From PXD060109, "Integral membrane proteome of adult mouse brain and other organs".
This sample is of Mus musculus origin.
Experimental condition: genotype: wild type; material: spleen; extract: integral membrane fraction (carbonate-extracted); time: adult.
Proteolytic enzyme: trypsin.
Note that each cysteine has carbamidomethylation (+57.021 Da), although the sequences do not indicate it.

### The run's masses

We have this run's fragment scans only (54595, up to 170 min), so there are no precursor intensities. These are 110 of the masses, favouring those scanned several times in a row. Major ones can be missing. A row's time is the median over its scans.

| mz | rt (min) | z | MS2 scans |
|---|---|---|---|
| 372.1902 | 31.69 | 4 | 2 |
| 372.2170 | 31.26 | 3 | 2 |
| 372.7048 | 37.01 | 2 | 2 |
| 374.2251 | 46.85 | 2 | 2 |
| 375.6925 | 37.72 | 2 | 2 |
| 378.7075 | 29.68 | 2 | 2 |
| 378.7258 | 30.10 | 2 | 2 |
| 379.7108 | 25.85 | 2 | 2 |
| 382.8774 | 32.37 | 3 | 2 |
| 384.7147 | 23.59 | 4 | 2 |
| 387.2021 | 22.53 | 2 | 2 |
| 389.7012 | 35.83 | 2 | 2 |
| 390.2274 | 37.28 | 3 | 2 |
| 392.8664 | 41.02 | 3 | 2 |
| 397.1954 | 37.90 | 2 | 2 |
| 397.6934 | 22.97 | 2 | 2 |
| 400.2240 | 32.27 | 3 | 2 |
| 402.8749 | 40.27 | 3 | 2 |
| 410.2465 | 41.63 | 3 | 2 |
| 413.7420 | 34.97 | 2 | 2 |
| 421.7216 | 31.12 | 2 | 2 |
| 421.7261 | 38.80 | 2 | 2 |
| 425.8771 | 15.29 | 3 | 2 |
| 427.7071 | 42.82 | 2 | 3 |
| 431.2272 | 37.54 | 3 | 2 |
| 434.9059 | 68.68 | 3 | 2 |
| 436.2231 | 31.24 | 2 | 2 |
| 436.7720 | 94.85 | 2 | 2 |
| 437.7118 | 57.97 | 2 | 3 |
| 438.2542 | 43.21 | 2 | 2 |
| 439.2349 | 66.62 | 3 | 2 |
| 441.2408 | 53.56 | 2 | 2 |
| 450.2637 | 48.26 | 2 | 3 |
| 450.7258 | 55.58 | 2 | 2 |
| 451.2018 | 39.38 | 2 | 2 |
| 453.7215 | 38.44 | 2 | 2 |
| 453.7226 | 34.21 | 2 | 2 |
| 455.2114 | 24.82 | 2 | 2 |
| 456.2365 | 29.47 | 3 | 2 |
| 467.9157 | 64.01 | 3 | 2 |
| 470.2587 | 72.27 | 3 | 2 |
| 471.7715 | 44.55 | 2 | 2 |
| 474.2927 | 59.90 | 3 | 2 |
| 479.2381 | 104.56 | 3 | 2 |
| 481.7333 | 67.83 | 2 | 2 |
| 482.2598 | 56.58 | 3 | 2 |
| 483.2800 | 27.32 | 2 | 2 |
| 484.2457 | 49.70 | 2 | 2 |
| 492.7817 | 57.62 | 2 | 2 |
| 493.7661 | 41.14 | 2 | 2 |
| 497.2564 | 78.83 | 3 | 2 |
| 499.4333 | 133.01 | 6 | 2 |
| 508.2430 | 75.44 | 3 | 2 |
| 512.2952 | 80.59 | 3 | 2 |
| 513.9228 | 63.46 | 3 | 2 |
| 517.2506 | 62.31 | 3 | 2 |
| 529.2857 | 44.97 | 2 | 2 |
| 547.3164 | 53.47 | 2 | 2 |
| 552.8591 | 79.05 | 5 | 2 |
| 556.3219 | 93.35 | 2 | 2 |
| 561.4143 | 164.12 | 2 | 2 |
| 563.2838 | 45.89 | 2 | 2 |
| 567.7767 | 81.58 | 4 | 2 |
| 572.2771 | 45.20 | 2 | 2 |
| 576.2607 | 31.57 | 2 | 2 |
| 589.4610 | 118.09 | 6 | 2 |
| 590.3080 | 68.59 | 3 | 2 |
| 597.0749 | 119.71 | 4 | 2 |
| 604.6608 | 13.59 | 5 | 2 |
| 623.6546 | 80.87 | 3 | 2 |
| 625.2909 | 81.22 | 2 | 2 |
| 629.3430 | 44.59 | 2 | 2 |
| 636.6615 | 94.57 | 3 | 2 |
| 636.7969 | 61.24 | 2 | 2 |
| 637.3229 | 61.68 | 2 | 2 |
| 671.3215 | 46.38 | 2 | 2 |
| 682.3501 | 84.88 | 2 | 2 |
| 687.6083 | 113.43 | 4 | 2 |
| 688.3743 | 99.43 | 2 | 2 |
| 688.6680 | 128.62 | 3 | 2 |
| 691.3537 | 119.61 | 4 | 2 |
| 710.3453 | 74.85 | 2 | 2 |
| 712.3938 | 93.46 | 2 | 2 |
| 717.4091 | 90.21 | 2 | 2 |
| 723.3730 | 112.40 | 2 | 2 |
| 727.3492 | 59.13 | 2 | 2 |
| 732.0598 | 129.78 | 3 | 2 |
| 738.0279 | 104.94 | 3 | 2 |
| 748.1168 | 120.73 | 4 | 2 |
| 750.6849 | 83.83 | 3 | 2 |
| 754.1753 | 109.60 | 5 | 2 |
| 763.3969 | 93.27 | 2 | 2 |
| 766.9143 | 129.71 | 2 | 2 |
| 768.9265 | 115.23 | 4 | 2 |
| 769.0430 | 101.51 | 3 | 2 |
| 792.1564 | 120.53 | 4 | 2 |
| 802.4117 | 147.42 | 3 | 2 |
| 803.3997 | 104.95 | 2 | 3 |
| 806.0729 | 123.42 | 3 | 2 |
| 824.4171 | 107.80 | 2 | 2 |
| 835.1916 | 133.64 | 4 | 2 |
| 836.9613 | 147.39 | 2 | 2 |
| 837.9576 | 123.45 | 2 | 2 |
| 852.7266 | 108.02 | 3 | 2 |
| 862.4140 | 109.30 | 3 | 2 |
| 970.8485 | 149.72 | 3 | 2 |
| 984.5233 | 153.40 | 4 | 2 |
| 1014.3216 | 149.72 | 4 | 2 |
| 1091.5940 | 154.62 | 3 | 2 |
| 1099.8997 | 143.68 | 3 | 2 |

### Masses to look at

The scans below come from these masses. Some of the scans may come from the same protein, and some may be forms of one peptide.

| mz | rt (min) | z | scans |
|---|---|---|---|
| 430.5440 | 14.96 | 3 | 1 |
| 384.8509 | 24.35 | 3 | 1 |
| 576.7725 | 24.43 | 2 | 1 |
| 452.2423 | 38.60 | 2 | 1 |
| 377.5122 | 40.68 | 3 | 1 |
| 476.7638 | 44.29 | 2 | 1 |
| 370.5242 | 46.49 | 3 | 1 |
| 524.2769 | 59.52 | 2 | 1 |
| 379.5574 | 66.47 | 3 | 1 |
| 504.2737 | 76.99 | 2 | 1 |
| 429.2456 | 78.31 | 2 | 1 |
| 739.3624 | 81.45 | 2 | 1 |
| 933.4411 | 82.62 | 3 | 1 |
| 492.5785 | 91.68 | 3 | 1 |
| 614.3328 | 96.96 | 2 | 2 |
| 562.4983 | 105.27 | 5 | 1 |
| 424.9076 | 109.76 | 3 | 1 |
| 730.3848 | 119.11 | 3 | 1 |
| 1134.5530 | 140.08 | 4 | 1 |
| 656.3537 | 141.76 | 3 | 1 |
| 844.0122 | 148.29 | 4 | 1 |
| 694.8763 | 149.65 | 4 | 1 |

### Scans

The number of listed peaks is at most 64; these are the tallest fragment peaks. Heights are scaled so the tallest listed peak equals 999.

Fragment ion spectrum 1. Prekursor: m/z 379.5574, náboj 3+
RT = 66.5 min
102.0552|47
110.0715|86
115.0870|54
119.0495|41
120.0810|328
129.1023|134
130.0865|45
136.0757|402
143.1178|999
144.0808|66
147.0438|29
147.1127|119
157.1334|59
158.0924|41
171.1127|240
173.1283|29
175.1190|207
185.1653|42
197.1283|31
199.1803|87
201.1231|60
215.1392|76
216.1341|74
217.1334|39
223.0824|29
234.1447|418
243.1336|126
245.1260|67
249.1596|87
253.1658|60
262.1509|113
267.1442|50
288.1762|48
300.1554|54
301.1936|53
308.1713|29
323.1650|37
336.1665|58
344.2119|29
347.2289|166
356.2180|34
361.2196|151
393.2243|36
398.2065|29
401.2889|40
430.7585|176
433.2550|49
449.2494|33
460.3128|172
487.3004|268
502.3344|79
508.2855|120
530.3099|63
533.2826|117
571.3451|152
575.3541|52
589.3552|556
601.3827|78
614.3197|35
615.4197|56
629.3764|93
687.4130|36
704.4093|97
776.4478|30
Annotated peaks: 120.0810: imm. F, 136.0757: imm. Y, 158.0924: y1-NH3+, 175.1190: y1+, 217.1334: b3++, 245.1260: y2-NH3+, 249.1596: a2+, 262.1509: y2+, 361.2196: y3+, 430.7585: y7++, 433.2550: b3+, 487.3004: y8++, 508.2855: y4+, 530.3099: b4+, 601.3827: a5+, 629.3764: b5+, 704.4093: y6+, 776.4478: b6+
Likeliest peptide: YIRPVFVSR, probability 0.99
Protein: Lysophosphatidylcholine acyltransferase 1 (Lpcat1, Q3TFD2)

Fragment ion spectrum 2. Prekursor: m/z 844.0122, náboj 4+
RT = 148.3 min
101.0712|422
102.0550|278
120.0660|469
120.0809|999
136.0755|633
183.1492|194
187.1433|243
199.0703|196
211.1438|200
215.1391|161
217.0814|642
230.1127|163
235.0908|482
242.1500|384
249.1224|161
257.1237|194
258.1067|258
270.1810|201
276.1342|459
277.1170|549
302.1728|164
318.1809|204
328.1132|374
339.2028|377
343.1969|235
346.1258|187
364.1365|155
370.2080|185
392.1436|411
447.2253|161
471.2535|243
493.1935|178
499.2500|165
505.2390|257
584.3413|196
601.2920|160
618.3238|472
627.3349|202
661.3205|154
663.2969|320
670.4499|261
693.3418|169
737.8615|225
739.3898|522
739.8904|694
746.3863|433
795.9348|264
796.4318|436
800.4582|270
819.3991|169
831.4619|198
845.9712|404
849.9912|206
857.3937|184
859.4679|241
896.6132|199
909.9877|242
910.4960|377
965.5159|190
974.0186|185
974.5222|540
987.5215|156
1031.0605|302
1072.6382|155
Annotated peaks: 101.0712: imm. Q, 102.0550: imm. E, 627.3349: b6+, 670.4499: y6+, 800.4582: b15++, 849.9912: b16++, 896.6132: y8+
Likeliest peptide: LVEEGVPKEHLALLAVPMVPLQIILPLLISK, probability 0.60
Protein: Acetyl-coenzyme A transporter 1 (Slc33a1, Q99J27), if the peptide is right

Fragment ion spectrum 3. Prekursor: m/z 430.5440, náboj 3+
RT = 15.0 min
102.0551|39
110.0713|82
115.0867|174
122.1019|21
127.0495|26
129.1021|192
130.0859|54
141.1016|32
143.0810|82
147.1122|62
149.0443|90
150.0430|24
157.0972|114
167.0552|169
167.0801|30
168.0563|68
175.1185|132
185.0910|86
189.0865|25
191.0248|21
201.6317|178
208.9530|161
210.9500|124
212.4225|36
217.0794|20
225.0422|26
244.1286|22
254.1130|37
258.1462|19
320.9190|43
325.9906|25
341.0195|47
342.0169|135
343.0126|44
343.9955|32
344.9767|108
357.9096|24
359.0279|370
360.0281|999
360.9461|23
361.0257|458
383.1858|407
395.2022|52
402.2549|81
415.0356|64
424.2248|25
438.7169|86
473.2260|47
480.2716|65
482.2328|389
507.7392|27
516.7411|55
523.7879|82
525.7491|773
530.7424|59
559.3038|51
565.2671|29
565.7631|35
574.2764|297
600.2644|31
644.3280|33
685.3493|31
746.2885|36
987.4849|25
Annotated peaks: 115.0867: a2+, 143.0810: b2+, 175.1185: y1+, 201.6317: y3++, 383.1858: y12+++, 395.2022: y8++, 402.2549: y3+, 438.7169: y9++, 473.2260: y10-H2O++, 482.2328: y10++, 516.7411: y11-H2O++, 525.7491: y11++, 565.2671: y12-H2O++, 565.7631: y12-NH3++, 574.2764: y12++
Likeliest peptide: AAPSSSSGAGDARR, probability 0.99
Protein: Lysophosphatidylcholine acyltransferase 1 (Lpcat1, Q3TFD2)

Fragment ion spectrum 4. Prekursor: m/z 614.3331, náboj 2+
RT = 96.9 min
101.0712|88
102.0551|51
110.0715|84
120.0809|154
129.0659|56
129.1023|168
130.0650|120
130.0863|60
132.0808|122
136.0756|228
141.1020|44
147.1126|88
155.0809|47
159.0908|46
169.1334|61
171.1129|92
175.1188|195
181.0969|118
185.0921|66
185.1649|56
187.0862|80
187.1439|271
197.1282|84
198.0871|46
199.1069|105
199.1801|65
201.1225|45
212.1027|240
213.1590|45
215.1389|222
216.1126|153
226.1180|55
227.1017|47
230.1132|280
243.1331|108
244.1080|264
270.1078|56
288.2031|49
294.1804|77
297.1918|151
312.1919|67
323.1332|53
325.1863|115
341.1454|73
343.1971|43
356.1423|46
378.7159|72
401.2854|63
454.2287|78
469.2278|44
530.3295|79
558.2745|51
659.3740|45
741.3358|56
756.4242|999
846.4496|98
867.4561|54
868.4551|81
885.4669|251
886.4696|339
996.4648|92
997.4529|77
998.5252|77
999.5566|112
Annotated peaks: 101.0712: a2+, 102.0551: imm. E, 129.0659: b2+, 175.1188: y1+, 212.1027: b3-H2O+, 230.1132: b3+, 288.2031: y2+, 325.1863: b4-H2O+, 343.1971: b4+, 356.1423: EPE internal, 378.7159: y6++, 401.2854: y3+, 454.2287: b5-H2O+, 469.2278: LEPE internal, 530.3295: y4+, 659.3740: y5+, 756.4242: y6+, 867.4561: y7-H2O+, 885.4669: y7+
Likeliest peptide: GATLEPEELLR, probability 0.99
Protein: Tapasin-related protein (Tapbpl, Q8VD31)

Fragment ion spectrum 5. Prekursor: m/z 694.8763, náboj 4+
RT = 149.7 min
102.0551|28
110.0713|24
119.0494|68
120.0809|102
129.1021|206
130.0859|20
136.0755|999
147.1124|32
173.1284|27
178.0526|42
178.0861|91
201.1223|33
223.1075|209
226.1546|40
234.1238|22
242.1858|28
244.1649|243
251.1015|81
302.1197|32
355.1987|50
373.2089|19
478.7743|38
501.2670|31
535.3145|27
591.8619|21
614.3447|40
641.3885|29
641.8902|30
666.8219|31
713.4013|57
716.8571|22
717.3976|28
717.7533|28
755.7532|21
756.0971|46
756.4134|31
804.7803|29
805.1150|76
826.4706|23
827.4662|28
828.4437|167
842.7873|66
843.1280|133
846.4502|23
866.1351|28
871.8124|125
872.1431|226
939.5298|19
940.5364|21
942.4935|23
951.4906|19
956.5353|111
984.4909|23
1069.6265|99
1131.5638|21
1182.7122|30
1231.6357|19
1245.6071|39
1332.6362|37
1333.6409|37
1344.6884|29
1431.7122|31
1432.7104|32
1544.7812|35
Annotated peaks: 102.0551: imm. E, 120.0809: imm. F, 129.1021: y1-H2O+, 130.0859: y1-NH3+, 136.0755: imm. Y, 147.1124: y1+, 223.1075: a2+, 226.1546: y2-H2O+, 242.1858: LK internal, 244.1649: y2+, 251.1015: b2+, 355.1987: y3-H2O+, 373.2089: y3+, 478.7743: y8++, 501.2670: y4+, 535.3145: y9++, 591.8619: y10++, 614.3447: y5+, 641.3885: y11++, 641.8902: y11++ 13C, 755.7532: y19+++, 804.7803: y20+++, 805.1150: y20+++ 13C, 828.4437: y7+, 842.7873: y21+++, 843.1280: y21+++ 13C, 871.8124: y22+++, 872.1431: y22+++ 13C, 939.5298: y8-NH3+, 940.5364: y8-NH3+ 13C, 956.5353: y8+, 1069.6265: y9+, 1182.7122: y10+
Likeliest peptide: YSNFDILRDELEVILKDVLQEPK, probability 0.99
Protein: Neprilysin (Mme, Q61391)

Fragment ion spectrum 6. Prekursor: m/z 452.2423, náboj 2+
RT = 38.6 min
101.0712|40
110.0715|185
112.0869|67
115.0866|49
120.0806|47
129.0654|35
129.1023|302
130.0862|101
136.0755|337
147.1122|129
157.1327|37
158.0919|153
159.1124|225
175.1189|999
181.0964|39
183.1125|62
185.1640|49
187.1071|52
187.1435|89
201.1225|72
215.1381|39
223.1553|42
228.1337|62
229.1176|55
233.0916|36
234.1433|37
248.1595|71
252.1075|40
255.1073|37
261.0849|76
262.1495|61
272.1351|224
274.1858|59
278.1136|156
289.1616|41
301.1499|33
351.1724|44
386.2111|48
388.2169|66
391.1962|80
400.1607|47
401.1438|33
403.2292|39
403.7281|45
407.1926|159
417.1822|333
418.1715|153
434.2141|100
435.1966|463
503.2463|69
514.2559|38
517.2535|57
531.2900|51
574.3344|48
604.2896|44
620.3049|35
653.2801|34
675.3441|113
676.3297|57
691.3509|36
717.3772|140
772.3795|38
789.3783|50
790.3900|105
Annotated peaks: none made
Likeliest peptide: no reliable match

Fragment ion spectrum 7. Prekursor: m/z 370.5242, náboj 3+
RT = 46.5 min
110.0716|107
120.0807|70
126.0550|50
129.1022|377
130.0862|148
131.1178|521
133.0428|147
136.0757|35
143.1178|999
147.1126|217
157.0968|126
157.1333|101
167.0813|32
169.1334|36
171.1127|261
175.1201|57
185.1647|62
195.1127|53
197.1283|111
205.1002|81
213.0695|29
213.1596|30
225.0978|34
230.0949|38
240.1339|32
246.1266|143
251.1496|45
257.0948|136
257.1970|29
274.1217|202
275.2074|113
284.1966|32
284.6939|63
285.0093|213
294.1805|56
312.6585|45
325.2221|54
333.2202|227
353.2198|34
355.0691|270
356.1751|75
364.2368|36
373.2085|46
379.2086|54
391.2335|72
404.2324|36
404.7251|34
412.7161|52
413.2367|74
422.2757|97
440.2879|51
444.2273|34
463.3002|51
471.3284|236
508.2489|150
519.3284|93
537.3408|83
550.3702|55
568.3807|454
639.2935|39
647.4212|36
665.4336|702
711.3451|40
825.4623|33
Annotated peaks: none made
Likeliest peptide: no reliable match
Some peaks fit a peptide that may have been co-isolated: AVLCPPPVKK (3+), giving 147.1126: y1+, 171.1127: b2+, 275.2074: y2+, 284.1966: b3+, 444.2273: b4+, 471.3284: y4+, 568.3807: y5+, 665.4336: y6+, 825.4623: y7+

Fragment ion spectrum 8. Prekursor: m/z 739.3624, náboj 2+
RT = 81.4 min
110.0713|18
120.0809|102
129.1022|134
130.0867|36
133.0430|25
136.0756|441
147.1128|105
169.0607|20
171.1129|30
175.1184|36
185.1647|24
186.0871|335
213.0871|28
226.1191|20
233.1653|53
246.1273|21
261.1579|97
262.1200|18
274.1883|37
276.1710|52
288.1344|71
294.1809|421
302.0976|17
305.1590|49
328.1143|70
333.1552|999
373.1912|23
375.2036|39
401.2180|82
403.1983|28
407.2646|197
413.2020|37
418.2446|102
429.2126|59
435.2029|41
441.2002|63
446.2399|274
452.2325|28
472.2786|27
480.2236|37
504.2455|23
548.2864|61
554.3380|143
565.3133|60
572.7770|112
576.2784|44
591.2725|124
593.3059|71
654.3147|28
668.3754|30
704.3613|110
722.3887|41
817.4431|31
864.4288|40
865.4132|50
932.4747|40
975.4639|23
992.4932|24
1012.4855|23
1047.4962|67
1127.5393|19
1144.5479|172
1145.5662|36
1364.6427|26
Annotated peaks: 129.1022: y1-H2O+, 130.0867: y1-NH3+, 136.0756: imm. Y, 147.1128: y1+, 171.1129: b2+, 261.1579: y2+, 328.1143: PDD internal, 441.2002: PDDI internal, 504.2455: y4+, 572.7770: y10++, 591.2725: y5+, 654.3147: y11++, 704.3613: y6+, 817.4431: y7+, 932.4747: y8+, 1047.4962: y9+, 1127.5393: y10-NH3+, 1144.5479: y10+, 1364.6427: y12+
Likeliest peptide: IGYPDDIISNENK, probability 0.99
Protein: Neprilysin (Mme, Q61391)

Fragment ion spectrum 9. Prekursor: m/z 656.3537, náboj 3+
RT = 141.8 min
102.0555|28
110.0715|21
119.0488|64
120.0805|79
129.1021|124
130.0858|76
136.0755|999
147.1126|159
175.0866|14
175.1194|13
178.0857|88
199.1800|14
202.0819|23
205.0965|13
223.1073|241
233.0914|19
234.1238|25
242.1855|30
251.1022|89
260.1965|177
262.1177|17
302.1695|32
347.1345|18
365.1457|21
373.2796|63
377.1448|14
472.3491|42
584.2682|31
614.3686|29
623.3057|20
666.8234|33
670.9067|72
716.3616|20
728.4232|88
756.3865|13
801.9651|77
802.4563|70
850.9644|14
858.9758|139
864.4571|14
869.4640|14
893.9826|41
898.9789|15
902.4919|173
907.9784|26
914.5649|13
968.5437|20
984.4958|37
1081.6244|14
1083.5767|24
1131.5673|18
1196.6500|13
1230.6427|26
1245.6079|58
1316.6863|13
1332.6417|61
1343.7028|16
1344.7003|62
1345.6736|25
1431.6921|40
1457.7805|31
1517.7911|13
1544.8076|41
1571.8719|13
Compared with scan 5, this peptide measures about 809.44 Da lighter. The peaks in common include scan 5's b2+ and y1+. Shifted by that mass: that scan's y9+ to 260.1965 (y2+ here), y10+ to 373.2796 (y3+ here).
Annotated peaks: 102.0555: imm. E, 120.0805: imm. F, 129.1021: y1-H2O+, 130.0858: y1-NH3+, 136.0755: imm. Y, 147.1126: y1+, 202.0819: SN internal, 223.1073: a2+, 233.0914: b2-H2O+, 234.1238: NF-CO internal, 242.1855: y2-H2O+, 251.1022: b2+, 260.1965: y2+, 262.1177: NF internal, 347.1345: b3-H2O+, 365.1457: b3+, 373.2796: y3+, 377.1448: NFD internal, 472.3491: y4+, 614.3686: y10++, 670.9067: y11++, 728.4232: y12++, 801.9651: y13++, 858.9758: y14++, 893.9826: y15-NH3++, 902.4919: y15++
Likeliest peptide: YSNFDILRDELEVILK, probability 0.99
Protein: Neprilysin (Mme, Q61391)

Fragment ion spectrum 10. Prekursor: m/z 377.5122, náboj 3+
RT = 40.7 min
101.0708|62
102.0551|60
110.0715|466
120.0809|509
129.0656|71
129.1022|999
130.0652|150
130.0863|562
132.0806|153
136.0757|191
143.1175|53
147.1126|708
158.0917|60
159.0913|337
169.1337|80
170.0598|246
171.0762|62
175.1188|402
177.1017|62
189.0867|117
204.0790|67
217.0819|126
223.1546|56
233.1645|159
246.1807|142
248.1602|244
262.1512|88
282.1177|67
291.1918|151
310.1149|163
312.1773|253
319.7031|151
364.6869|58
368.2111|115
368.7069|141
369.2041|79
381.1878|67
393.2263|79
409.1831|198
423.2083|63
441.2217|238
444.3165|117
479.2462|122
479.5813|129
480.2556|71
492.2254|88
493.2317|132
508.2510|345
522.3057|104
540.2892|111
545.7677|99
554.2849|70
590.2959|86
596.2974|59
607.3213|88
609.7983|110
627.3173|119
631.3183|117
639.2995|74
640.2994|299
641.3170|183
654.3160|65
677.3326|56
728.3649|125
Annotated peaks: 102.0551: imm. E, 110.0715: imm. H, 158.0917: y1-NH3+, 159.0913: imm. W, 175.1188: y1+, 312.1773: y2+, 364.6869: y6++, 423.2083: y3-H2O+, 441.2217: y3+, 540.2892: y4+, 627.3173: y5+, 728.3649: y6+
Likeliest peptide: WSETSVEHR, probability 0.99
Protein: Transmembrane 9 superfamily member 1 (Tm9sf1, Q9DBU0)

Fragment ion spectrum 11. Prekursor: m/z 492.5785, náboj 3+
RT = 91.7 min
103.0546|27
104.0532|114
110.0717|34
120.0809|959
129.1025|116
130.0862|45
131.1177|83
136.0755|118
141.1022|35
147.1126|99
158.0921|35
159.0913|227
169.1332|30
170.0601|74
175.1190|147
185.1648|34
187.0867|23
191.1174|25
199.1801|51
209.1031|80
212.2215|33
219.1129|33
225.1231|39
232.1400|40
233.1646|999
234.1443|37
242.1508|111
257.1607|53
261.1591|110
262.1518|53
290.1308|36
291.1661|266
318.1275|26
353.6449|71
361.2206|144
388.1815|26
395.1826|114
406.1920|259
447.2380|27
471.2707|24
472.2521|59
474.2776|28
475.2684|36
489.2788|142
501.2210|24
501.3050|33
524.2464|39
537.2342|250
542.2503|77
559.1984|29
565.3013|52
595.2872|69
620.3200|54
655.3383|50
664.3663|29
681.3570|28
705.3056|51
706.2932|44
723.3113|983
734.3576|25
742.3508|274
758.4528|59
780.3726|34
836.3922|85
Annotated peaks: 104.0532: imm. M, 110.0717: imm. H, 120.0809: imm. F, 158.0921: y1-NH3+, 159.0913: imm. W, 175.1190: y1+, 209.1031: b2+, 262.1518: y2+, 361.2206: y3+, 395.1826: b3+, 471.2707: y4-H2O+, 472.2521: y4-NH3+, 489.2788: y4+, 524.2464: b4-H2O+, 542.2503: b4+, 620.3200: y5+, 655.3383: b5+, 734.3576: y6+
Likeliest peptide: AHWFISNMQVSR, probability 0.99
Protein: Tapasin-related protein (Tapbpl, Q8VD31)
Probable second peptide in the scan: FIWMDGSK (2+), giving 147.1126: y1+, 234.1443: y2+, 261.1591: b2+, 291.1661: y3+, 406.1920: y4+, 447.2380: b3+, 537.2342: y5+, 723.3113: y6+, 836.3922: y7+

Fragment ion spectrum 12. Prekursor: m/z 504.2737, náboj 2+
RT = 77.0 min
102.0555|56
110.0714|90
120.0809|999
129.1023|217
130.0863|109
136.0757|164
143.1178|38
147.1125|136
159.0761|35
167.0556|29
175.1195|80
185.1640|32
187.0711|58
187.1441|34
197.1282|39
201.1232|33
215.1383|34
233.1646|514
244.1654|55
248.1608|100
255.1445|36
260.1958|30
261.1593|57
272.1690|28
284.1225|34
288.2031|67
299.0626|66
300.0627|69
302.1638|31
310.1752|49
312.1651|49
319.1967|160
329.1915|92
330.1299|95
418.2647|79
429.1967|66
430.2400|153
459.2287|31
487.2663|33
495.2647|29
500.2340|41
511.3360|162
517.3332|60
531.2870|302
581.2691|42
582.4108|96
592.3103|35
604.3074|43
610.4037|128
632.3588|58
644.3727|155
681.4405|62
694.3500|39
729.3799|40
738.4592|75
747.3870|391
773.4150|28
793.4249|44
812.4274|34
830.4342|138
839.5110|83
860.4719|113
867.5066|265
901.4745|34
Annotated peaks: 120.0809: imm. F, 129.1023: y1-H2O+, 130.0863: y1-NH3+, 147.1125: y1+, 201.1232: y4-NH3++, 233.1646: a2+, 248.1608: y2+, 261.1593: b2+, 319.1967: y3+, 330.1299: DDV internal, 418.2647: y4+, 429.1967: DDVV internal, 495.2647: precursor-H2O++, 517.3332: y5+, 632.3588: y6+, 729.3799: y7-H2O+, 747.3870: y7+, 860.4719: y8+
Likeliest peptide: FLDDVVATK, probability 0.99
Protein: Granulocyte-macrophage colony-stimulating factor receptor subunit alpha (Csf2ra, Q00941)

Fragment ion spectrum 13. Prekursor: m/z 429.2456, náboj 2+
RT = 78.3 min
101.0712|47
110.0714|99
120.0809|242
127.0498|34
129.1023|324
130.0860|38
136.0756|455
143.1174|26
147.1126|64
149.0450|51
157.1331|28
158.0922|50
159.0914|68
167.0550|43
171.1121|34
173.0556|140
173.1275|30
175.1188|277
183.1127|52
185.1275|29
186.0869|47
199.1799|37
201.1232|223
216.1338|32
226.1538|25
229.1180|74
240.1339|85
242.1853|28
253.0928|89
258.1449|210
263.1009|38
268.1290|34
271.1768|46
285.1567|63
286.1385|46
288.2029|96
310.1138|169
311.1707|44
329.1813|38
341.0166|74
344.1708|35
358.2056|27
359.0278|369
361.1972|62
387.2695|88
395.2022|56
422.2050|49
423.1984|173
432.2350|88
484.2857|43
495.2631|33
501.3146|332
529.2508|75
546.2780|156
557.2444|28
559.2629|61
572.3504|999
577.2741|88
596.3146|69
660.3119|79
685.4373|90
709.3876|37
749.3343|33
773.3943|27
Annotated peaks: none made
Likeliest peptide: unknown
Some peaks fit a peptide that may have been co-isolated: DHGLPGYNAWR (3+), giving 175.1188: y1+, 253.0928: b2+, 310.1138: b3+, 361.1972: y2+, 423.1984: b4+, 432.2350: y3+, 546.2780: y4+, 577.2741: b6+

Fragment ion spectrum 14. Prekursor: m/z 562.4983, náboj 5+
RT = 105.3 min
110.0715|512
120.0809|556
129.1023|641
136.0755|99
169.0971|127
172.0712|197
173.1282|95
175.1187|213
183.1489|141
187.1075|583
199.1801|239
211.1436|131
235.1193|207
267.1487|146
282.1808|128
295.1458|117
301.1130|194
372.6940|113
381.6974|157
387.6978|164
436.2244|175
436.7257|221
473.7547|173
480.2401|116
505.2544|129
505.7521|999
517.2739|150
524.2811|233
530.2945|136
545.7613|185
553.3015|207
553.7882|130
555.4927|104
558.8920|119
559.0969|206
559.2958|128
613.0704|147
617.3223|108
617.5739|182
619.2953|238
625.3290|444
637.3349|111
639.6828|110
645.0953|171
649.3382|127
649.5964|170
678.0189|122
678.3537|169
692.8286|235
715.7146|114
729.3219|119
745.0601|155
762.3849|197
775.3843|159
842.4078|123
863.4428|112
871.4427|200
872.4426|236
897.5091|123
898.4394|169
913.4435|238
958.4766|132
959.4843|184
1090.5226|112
Annotated peaks: 110.0715: imm. H, 136.0755: imm. Y, 175.1187: y1+, 187.1075: a2+, 372.6940: y6-H2O++, 381.6974: y6++, 517.2739: y9++, 524.2811: y4+, 558.8920: precursor-H2O^5, 559.0969: precursor-NH3^5, 559.2958: b5-H2O+, 625.3290: y5+, 639.6828: y17+++, 678.0189: y18+++, 678.3537: y18+++ 13C, 715.7146: y19+++, 762.3849: y6+, 775.3843: b14++, 863.4428: y7+, 959.4843: y8-NH3+
Likeliest peptide: DVKPHSLDGLRSDELLGLTHTYSVR, probability 0.90
Protein: Transmembrane 9 superfamily member 1 (Tm9sf1, Q9DBU0)

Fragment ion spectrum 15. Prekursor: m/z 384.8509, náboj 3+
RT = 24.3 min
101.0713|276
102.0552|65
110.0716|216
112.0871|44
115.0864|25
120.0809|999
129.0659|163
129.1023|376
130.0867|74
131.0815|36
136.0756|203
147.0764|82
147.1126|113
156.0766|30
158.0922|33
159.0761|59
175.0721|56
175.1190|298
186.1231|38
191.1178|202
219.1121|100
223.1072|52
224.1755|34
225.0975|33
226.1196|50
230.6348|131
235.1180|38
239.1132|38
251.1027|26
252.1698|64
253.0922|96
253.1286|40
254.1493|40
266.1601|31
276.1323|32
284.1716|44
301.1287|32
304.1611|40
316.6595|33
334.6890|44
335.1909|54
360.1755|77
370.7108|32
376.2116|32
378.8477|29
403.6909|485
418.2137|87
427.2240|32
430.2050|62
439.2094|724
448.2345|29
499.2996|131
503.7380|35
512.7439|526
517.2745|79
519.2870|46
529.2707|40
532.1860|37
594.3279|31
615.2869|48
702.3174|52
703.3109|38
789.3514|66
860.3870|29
Annotated peaks: 101.0713: a2+, 102.0552: imm. E, 112.0871: imm. R-NH3, 120.0809: imm. F, 129.0659: b2+, 131.0815: AS-CO internal, 147.0764: SS-CO internal, 158.0922: y1-NH3+, 159.0761: AS internal, 175.0721: SS internal, 175.1190: y1+, 191.1178: AF-CO internal, 219.1121: AF internal, 230.6348: y3++, 276.1323: b3+, 304.1611: y2+, 316.6595: y5++, 360.1755: y6++, 378.8477: precursor-H2O+++, 403.6909: y7++, 430.2050: y8-H2O++, 439.2094: y8++, 503.7380: y9-H2O++, 512.7439: y9++, 615.2869: y5-NH3+, 702.3174: y6-NH3+, 789.3514: y7-NH3+, 860.3870: y8-NH3+
Likeliest peptide: GAFASSGDRER, probability 0.99
Protein: Tapasin-related protein (Tapbpl, Q8VD31)

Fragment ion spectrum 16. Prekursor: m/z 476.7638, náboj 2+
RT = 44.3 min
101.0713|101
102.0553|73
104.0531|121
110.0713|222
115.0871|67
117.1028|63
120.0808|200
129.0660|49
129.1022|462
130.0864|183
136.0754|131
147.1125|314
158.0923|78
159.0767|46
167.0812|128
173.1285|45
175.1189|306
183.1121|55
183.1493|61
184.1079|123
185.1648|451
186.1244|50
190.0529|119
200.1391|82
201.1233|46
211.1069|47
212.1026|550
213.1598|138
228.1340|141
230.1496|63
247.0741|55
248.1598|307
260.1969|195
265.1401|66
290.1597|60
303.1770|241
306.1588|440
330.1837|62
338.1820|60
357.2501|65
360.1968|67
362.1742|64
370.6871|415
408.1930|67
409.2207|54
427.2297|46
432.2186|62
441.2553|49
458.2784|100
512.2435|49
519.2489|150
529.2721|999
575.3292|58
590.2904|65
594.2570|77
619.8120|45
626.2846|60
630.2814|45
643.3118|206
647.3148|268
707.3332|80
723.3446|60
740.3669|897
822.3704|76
Annotated peaks: 101.0713: imm. Q, 102.0553: imm. E, 158.0923: y1-NH3+, 175.1189: y1+, 184.1079: PN-CO internal, 185.1648: a2+, 212.1026: PN internal, 213.1598: b2+, 265.1401: y4++, 303.1770: y2+, 362.1742: y6-NH3++, 370.6871: y6++, 427.2297: y7++, 432.2186: y3+, 512.2435: y4-NH3+, 529.2721: y4+, 626.2846: y5-NH3+, 643.3118: y5+, 723.3446: y6-NH3+, 740.3669: y6+
Likeliest peptide: VLPNPEQR, probability 0.99
Protein: Tapasin-related protein (Tapbpl, Q8VD31)

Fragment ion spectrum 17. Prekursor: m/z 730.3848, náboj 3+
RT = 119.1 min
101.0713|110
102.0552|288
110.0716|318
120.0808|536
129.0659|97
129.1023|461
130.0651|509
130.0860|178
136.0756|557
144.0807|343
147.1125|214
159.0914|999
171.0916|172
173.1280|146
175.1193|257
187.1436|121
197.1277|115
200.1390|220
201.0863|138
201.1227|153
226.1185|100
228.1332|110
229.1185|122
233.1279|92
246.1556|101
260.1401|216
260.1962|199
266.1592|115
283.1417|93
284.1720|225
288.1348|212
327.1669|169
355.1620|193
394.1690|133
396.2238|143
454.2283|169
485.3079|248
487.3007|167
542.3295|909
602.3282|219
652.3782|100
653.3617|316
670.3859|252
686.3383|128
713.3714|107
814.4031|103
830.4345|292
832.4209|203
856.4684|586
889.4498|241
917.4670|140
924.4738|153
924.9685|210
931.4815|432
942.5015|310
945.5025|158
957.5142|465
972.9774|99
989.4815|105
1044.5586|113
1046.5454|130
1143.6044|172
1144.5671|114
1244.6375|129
Annotated peaks: 101.0713: imm. Q, 129.0659: GA internal, 129.1023: y1-H2O+, 130.0860: y1-NH3+, 136.0756: imm. Y, 147.1125: y1+, 159.0914: imm. W, 201.1227: LD-CO internal, 226.1185: PGA internal, 229.1185: LD internal, 233.1279: a2+, 260.1401: TW-CO internal, 260.1962: y2+, 283.1417: QGP internal, 288.1348: TW internal, 485.3079: y5+, 542.3295: y6+, 653.3617: y7-NH3+, 670.3859: y7+, 814.4031: b7-H2O+, 832.4209: b7+, 856.4684: y8+, 945.5025: b8+, 957.5142: y9+, 1046.5454: b9+, 1143.6044: y10+, 1244.6375: y11+
Likeliest peptide: YPNKLDTITWTWQGPGALK, probability 0.99
Protein: Lysophosphatidylcholine acyltransferase 1 (Lpcat1, Q3TFD2)

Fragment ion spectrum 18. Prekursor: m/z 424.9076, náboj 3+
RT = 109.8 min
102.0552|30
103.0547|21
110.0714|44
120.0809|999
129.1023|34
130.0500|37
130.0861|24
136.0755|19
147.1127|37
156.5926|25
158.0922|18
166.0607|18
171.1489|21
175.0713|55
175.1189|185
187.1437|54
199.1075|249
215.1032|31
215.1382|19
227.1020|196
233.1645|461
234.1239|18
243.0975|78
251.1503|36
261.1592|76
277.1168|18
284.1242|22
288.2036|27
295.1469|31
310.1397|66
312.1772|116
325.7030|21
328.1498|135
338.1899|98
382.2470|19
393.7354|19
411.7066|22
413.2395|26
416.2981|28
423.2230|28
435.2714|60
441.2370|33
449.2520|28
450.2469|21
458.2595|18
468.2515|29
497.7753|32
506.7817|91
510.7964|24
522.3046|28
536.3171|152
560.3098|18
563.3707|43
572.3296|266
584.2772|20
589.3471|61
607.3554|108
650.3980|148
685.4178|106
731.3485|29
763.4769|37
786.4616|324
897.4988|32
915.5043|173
Annotated peaks: 102.0552: imm. E, 110.0714: imm. H, 120.0809: imm. F, 156.5926: y2++, 158.0922: y1-NH3+, 175.1189: y1+, 187.1437: TI-CO internal, 199.1075: PE-CO internal, 215.1382: TI internal, 227.1020: PE internal, 233.1645: a2+, 251.1503: LH internal, 261.1592: b2+, 310.1397: PET-H2O internal, 312.1772: y2+, 328.1498: PET internal, 338.1899: y8+++, 393.7354: y6++, 441.2370: LPET internal, 449.2520: y7-H2O++, 458.2595: y7++, 497.7753: y8-H2O++, 506.7817: y8++, 572.3296: y4+, 685.4178: y5+, 786.4616: y6+, 897.4988: y7-H2O+, 915.5043: y7+
Likeliest peptide: FLPETIFLHR, probability 0.99
Protein: Dol-P-Man:Man(5)GlcNAc(2)-PP-Dol alpha-1,3-mannosyltransferase (Alg3, Q8K2A8)

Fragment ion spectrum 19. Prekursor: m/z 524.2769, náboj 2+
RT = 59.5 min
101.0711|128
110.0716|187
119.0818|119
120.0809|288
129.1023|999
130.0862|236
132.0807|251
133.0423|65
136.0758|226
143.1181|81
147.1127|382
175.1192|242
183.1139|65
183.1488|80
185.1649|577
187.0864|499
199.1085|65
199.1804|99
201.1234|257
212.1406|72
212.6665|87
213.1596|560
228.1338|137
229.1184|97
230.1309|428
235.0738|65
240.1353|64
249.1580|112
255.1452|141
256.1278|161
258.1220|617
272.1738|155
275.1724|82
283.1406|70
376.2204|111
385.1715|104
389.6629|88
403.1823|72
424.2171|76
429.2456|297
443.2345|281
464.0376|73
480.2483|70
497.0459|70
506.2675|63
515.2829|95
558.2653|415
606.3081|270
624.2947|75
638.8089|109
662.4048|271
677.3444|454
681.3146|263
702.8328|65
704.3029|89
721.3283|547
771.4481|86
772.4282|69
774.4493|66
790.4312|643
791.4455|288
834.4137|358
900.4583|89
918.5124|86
Annotated peaks: 101.0711: imm. Q, 129.1023: y1-H2O+, 130.0862: y1-NH3+, 147.1127: y1+, 230.1309: a2+, 258.1220: b2+, 275.1724: y2+, 376.2204: y3+, 403.1823: ATET internal, 480.2483: y8-NH3++, 606.3081: y5+, 677.3444: y6+, 772.4282: y7-H2O+, 790.4312: y7+
Likeliest peptide: AWLATETQK, probability 0.99
Protein: CMRF35-like molecule 9 (Cd300lg, Q1ERP8)

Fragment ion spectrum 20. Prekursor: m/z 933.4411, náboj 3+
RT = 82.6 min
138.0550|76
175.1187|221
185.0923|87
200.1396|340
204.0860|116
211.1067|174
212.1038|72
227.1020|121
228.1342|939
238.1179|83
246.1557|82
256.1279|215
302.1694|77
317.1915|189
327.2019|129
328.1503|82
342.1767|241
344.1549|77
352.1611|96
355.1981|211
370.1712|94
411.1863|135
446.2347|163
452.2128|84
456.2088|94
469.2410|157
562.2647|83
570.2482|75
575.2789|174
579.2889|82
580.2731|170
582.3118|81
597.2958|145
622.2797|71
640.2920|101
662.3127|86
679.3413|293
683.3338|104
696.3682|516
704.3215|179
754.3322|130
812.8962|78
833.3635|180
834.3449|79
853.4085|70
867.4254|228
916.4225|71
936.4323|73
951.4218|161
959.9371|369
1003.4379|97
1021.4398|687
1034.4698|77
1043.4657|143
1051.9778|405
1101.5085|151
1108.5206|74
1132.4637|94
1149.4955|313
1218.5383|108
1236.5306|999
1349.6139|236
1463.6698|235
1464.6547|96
Annotated peaks: 175.1187: y1+, 185.0923: PS internal, 200.1396: a2+, 211.1067: b2-NH3+, 212.1038: NP internal, 227.1020: PE internal, 228.1342: b2+, 238.1179: PSA-H2O internal, 246.1557: y2+, 256.1279: PSA internal, 317.1915: y3+, 328.1503: PET internal, 342.1767: b3+, 344.1549: y6-NH3++, 355.1981: PSAV internal, 370.1712: NPSA internal, 411.1863: PSPE internal, 446.2347: y4+, 456.2088: PETQ internal, 570.2482: PETQN internal, 575.2789: y5+, 579.2889: b6-H2O+, 580.2731: b6-NH3+, 597.2958: b6+, 640.2920: PSPETQ internal, 679.3413: b7-NH3+, 683.3338: PETQNL internal, 696.3682: b7+, 704.3215: y6+, 833.3635: y7+, 951.4218: y17-NH3++, 959.9371: y17++, 1003.4379: y18++, 1021.4398: y9+, 1043.4657: y19-NH3++, 1051.9778: y19++, 1101.5085: y20++, 1132.4637: y10-NH3+, 1149.4955: y10+, 1236.5306: y11+, 1349.6139: y12+, 1463.6698: y13+
Likeliest peptide: NLNPSAVPSPETQNLSQSTEEEEAAR, probability 0.99
Protein: CMRF35-like molecule 9 (Cd300lg, Q1ERP8)

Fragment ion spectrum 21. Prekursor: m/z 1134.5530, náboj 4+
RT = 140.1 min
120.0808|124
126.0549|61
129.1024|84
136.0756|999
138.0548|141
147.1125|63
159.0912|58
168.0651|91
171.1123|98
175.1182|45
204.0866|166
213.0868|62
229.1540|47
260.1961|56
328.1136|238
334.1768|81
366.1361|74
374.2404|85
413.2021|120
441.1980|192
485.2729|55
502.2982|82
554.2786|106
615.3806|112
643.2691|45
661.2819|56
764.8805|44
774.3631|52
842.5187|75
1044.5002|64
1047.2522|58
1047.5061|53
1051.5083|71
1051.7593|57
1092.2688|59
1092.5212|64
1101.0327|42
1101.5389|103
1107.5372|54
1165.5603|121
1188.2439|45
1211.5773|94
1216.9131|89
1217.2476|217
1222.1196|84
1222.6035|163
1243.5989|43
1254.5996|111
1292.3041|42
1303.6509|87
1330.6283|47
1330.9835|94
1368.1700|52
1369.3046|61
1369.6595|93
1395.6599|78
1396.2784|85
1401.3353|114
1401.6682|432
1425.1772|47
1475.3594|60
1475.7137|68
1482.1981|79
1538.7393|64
Annotated peaks: 120.0808: imm. F, 129.1024: y1-H2O+, 136.0756: imm. Y, 147.1125: y1+, 171.1123: b2+, 213.0868: PD internal, 260.1961: y2+, 328.1136: PDD internal, 334.1768: b3+, 374.2404: y3+, 441.1980: PDDI internal, 485.2729: y4-NH3+, 502.2982: y4+, 554.2786: PDDII internal, 615.3806: y5+, 643.2691: b6-H2O+, 661.2819: b6+, 774.3631: b7+, 842.5187: y7+, 1044.5002: y16++, 1092.5212: y17-NH3++, 1101.0327: y17++, 1101.5389: y17++ 13C, 1165.5603: y18++, 1216.9131: y29+++, 1217.2476: y29+++ 13C, 1222.1196: y19++, 1254.5996: y30+++, 1292.3041: y31+++, 1303.6509: y20++, 1330.6283: y32+++, 1368.1700: y21++, 1401.3353: y34+++, 1401.6682: y34+++ 13C, 1425.1772: y22++, 1482.1981: y23++, 1538.7393: y24++
Likeliest peptide: IGYPDDIISNENKLNNEYLELNYREDEYFENIIQNLK, probability 0.99
Protein: Neprilysin (Mme, Q61391)

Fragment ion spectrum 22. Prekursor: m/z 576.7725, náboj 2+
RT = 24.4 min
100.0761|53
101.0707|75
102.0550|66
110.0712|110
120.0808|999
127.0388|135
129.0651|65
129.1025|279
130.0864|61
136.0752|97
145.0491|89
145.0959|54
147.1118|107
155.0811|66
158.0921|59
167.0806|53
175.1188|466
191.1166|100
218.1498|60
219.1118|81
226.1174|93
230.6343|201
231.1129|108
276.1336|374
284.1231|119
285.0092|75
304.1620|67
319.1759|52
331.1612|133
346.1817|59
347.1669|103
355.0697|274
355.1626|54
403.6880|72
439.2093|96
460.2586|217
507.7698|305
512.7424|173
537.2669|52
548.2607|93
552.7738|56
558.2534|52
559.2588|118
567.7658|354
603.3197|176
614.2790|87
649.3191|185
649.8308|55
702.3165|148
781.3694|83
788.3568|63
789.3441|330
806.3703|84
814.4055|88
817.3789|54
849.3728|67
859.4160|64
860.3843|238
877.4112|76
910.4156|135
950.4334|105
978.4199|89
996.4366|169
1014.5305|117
Same neutral mass as scan 15, in a different charge state and at about the same time. Shared peaks include that scan's b2+, b3+, y1+, y2+, y7++, y8++ and y9++.
Annotated peaks: 101.0707: a2+, 102.0550: imm. E, 120.0808: imm. F, 129.0651: b2+, 158.0921: y1-NH3+, 175.1188: y1+, 191.1166: AF-CO internal, 219.1118: AF internal, 276.1336: b3+, 304.1620: y2+, 319.1759: a4+, 347.1669: b4+, 403.6880: y7++, 439.2093: y8++, 460.2586: y3+, 512.7424: y9++, 548.2607: y10++, 558.2534: y4-NH3+, 567.7658: precursor-H2O++, 702.3165: y6-NH3+, 788.3568: y7-H2O+, 789.3441: y7-NH3+, 806.3703: y7+, 849.3728: b9+, 859.4160: y8-H2O+, 860.3843: y8-NH3+, 877.4112: y8+, 950.4334: a10+, 978.4199: b10+
Likeliest peptide: GAFASSGDRER, probability 0.99
Protein: Tapasin-related protein (Tapbpl, Q8VD31)

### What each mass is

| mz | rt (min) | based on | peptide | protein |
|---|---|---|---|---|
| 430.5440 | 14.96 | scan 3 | AAPSSSSGAGDARR | Lpcat1 |
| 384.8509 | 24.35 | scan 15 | GAFASSGDRER | Tapbpl |
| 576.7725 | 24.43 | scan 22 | GAFASSGDRER | Tapbpl |
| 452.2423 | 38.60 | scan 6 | unknown | - |
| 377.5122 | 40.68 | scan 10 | WSETSVEHR | Tm9sf1 |
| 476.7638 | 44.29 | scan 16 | VLPNPEQR | Tapbpl |
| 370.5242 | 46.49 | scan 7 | unknown | - |
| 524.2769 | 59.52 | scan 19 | AWLATETQK | Cd300lg |
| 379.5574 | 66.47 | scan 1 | YIRPVFVSR | Lpcat1 |
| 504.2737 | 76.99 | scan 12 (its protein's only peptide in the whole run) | FLDDVVATK | Csf2ra (rests on one peptide) |
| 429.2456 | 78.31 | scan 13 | unknown | - |
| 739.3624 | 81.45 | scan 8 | IGYPDDIISNENK | Mme |
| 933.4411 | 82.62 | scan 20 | NLNPSAVPSPETQNLSQSTEEEEAAR | Cd300lg |
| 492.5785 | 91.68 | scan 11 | AHWFISNMQVSR | Tapbpl |
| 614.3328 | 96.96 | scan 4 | GATLEPEELLR | Tapbpl |
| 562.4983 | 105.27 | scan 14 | DVKPHSLDGLRSDELLGLTHTYSVR | Tm9sf1 |
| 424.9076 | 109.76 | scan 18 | FLPETIFLHR | Alg3 |
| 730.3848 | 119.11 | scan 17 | YPNKLDTITWTWQGPGALK | Lpcat1 |
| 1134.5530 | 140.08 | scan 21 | IGYPDDIISNENKLNNEYLELNYREDEYFENIIQNLK | Mme |
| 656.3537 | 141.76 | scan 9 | YSNFDILRDELEVILK | Mme |
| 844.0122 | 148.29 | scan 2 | LVEEGVPKEHLALLAVPMVPLQIILPLLISK (uncertain) | Slc33a1, if the peptide is right |
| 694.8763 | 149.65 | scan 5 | YSNFDILRDELEVILKDVLQEPK | Mme |

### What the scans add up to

- Scans 1, 3 and 17: 3 peptides of Lysophosphatidylcholine acyltransferase 1 (Lpcat1, Q3TFD2). These scans cover residues 10-23, 169-177 and 238-256 of its 534 residues.
- Scans 4, 11, 15, 16 and 22: 4 peptides of Tapasin-related protein (Tapbpl, Q8VD31). These scans cover residues 53-63, 144-155, 257-267 and 404-411 of its 451 residues.
- Scans 5, 8, 9 and 21: 4 peptides of Neprilysin (Mme, Q61391). These scans cover residues 104-126 and 480-516 of its 750 residues.
- Scans 10 and 14: 2 peptides of Transmembrane 9 superfamily member 1 (Tm9sf1, Q9DBU0). These scans cover residues 183-216 of its 606 residues.
- Scans 19 and 20: 2 peptides of CMRF35-like molecule 9 (Cd300lg, Q1ERP8). These scans cover residues 235-243 and 276-301 of its 331 residues.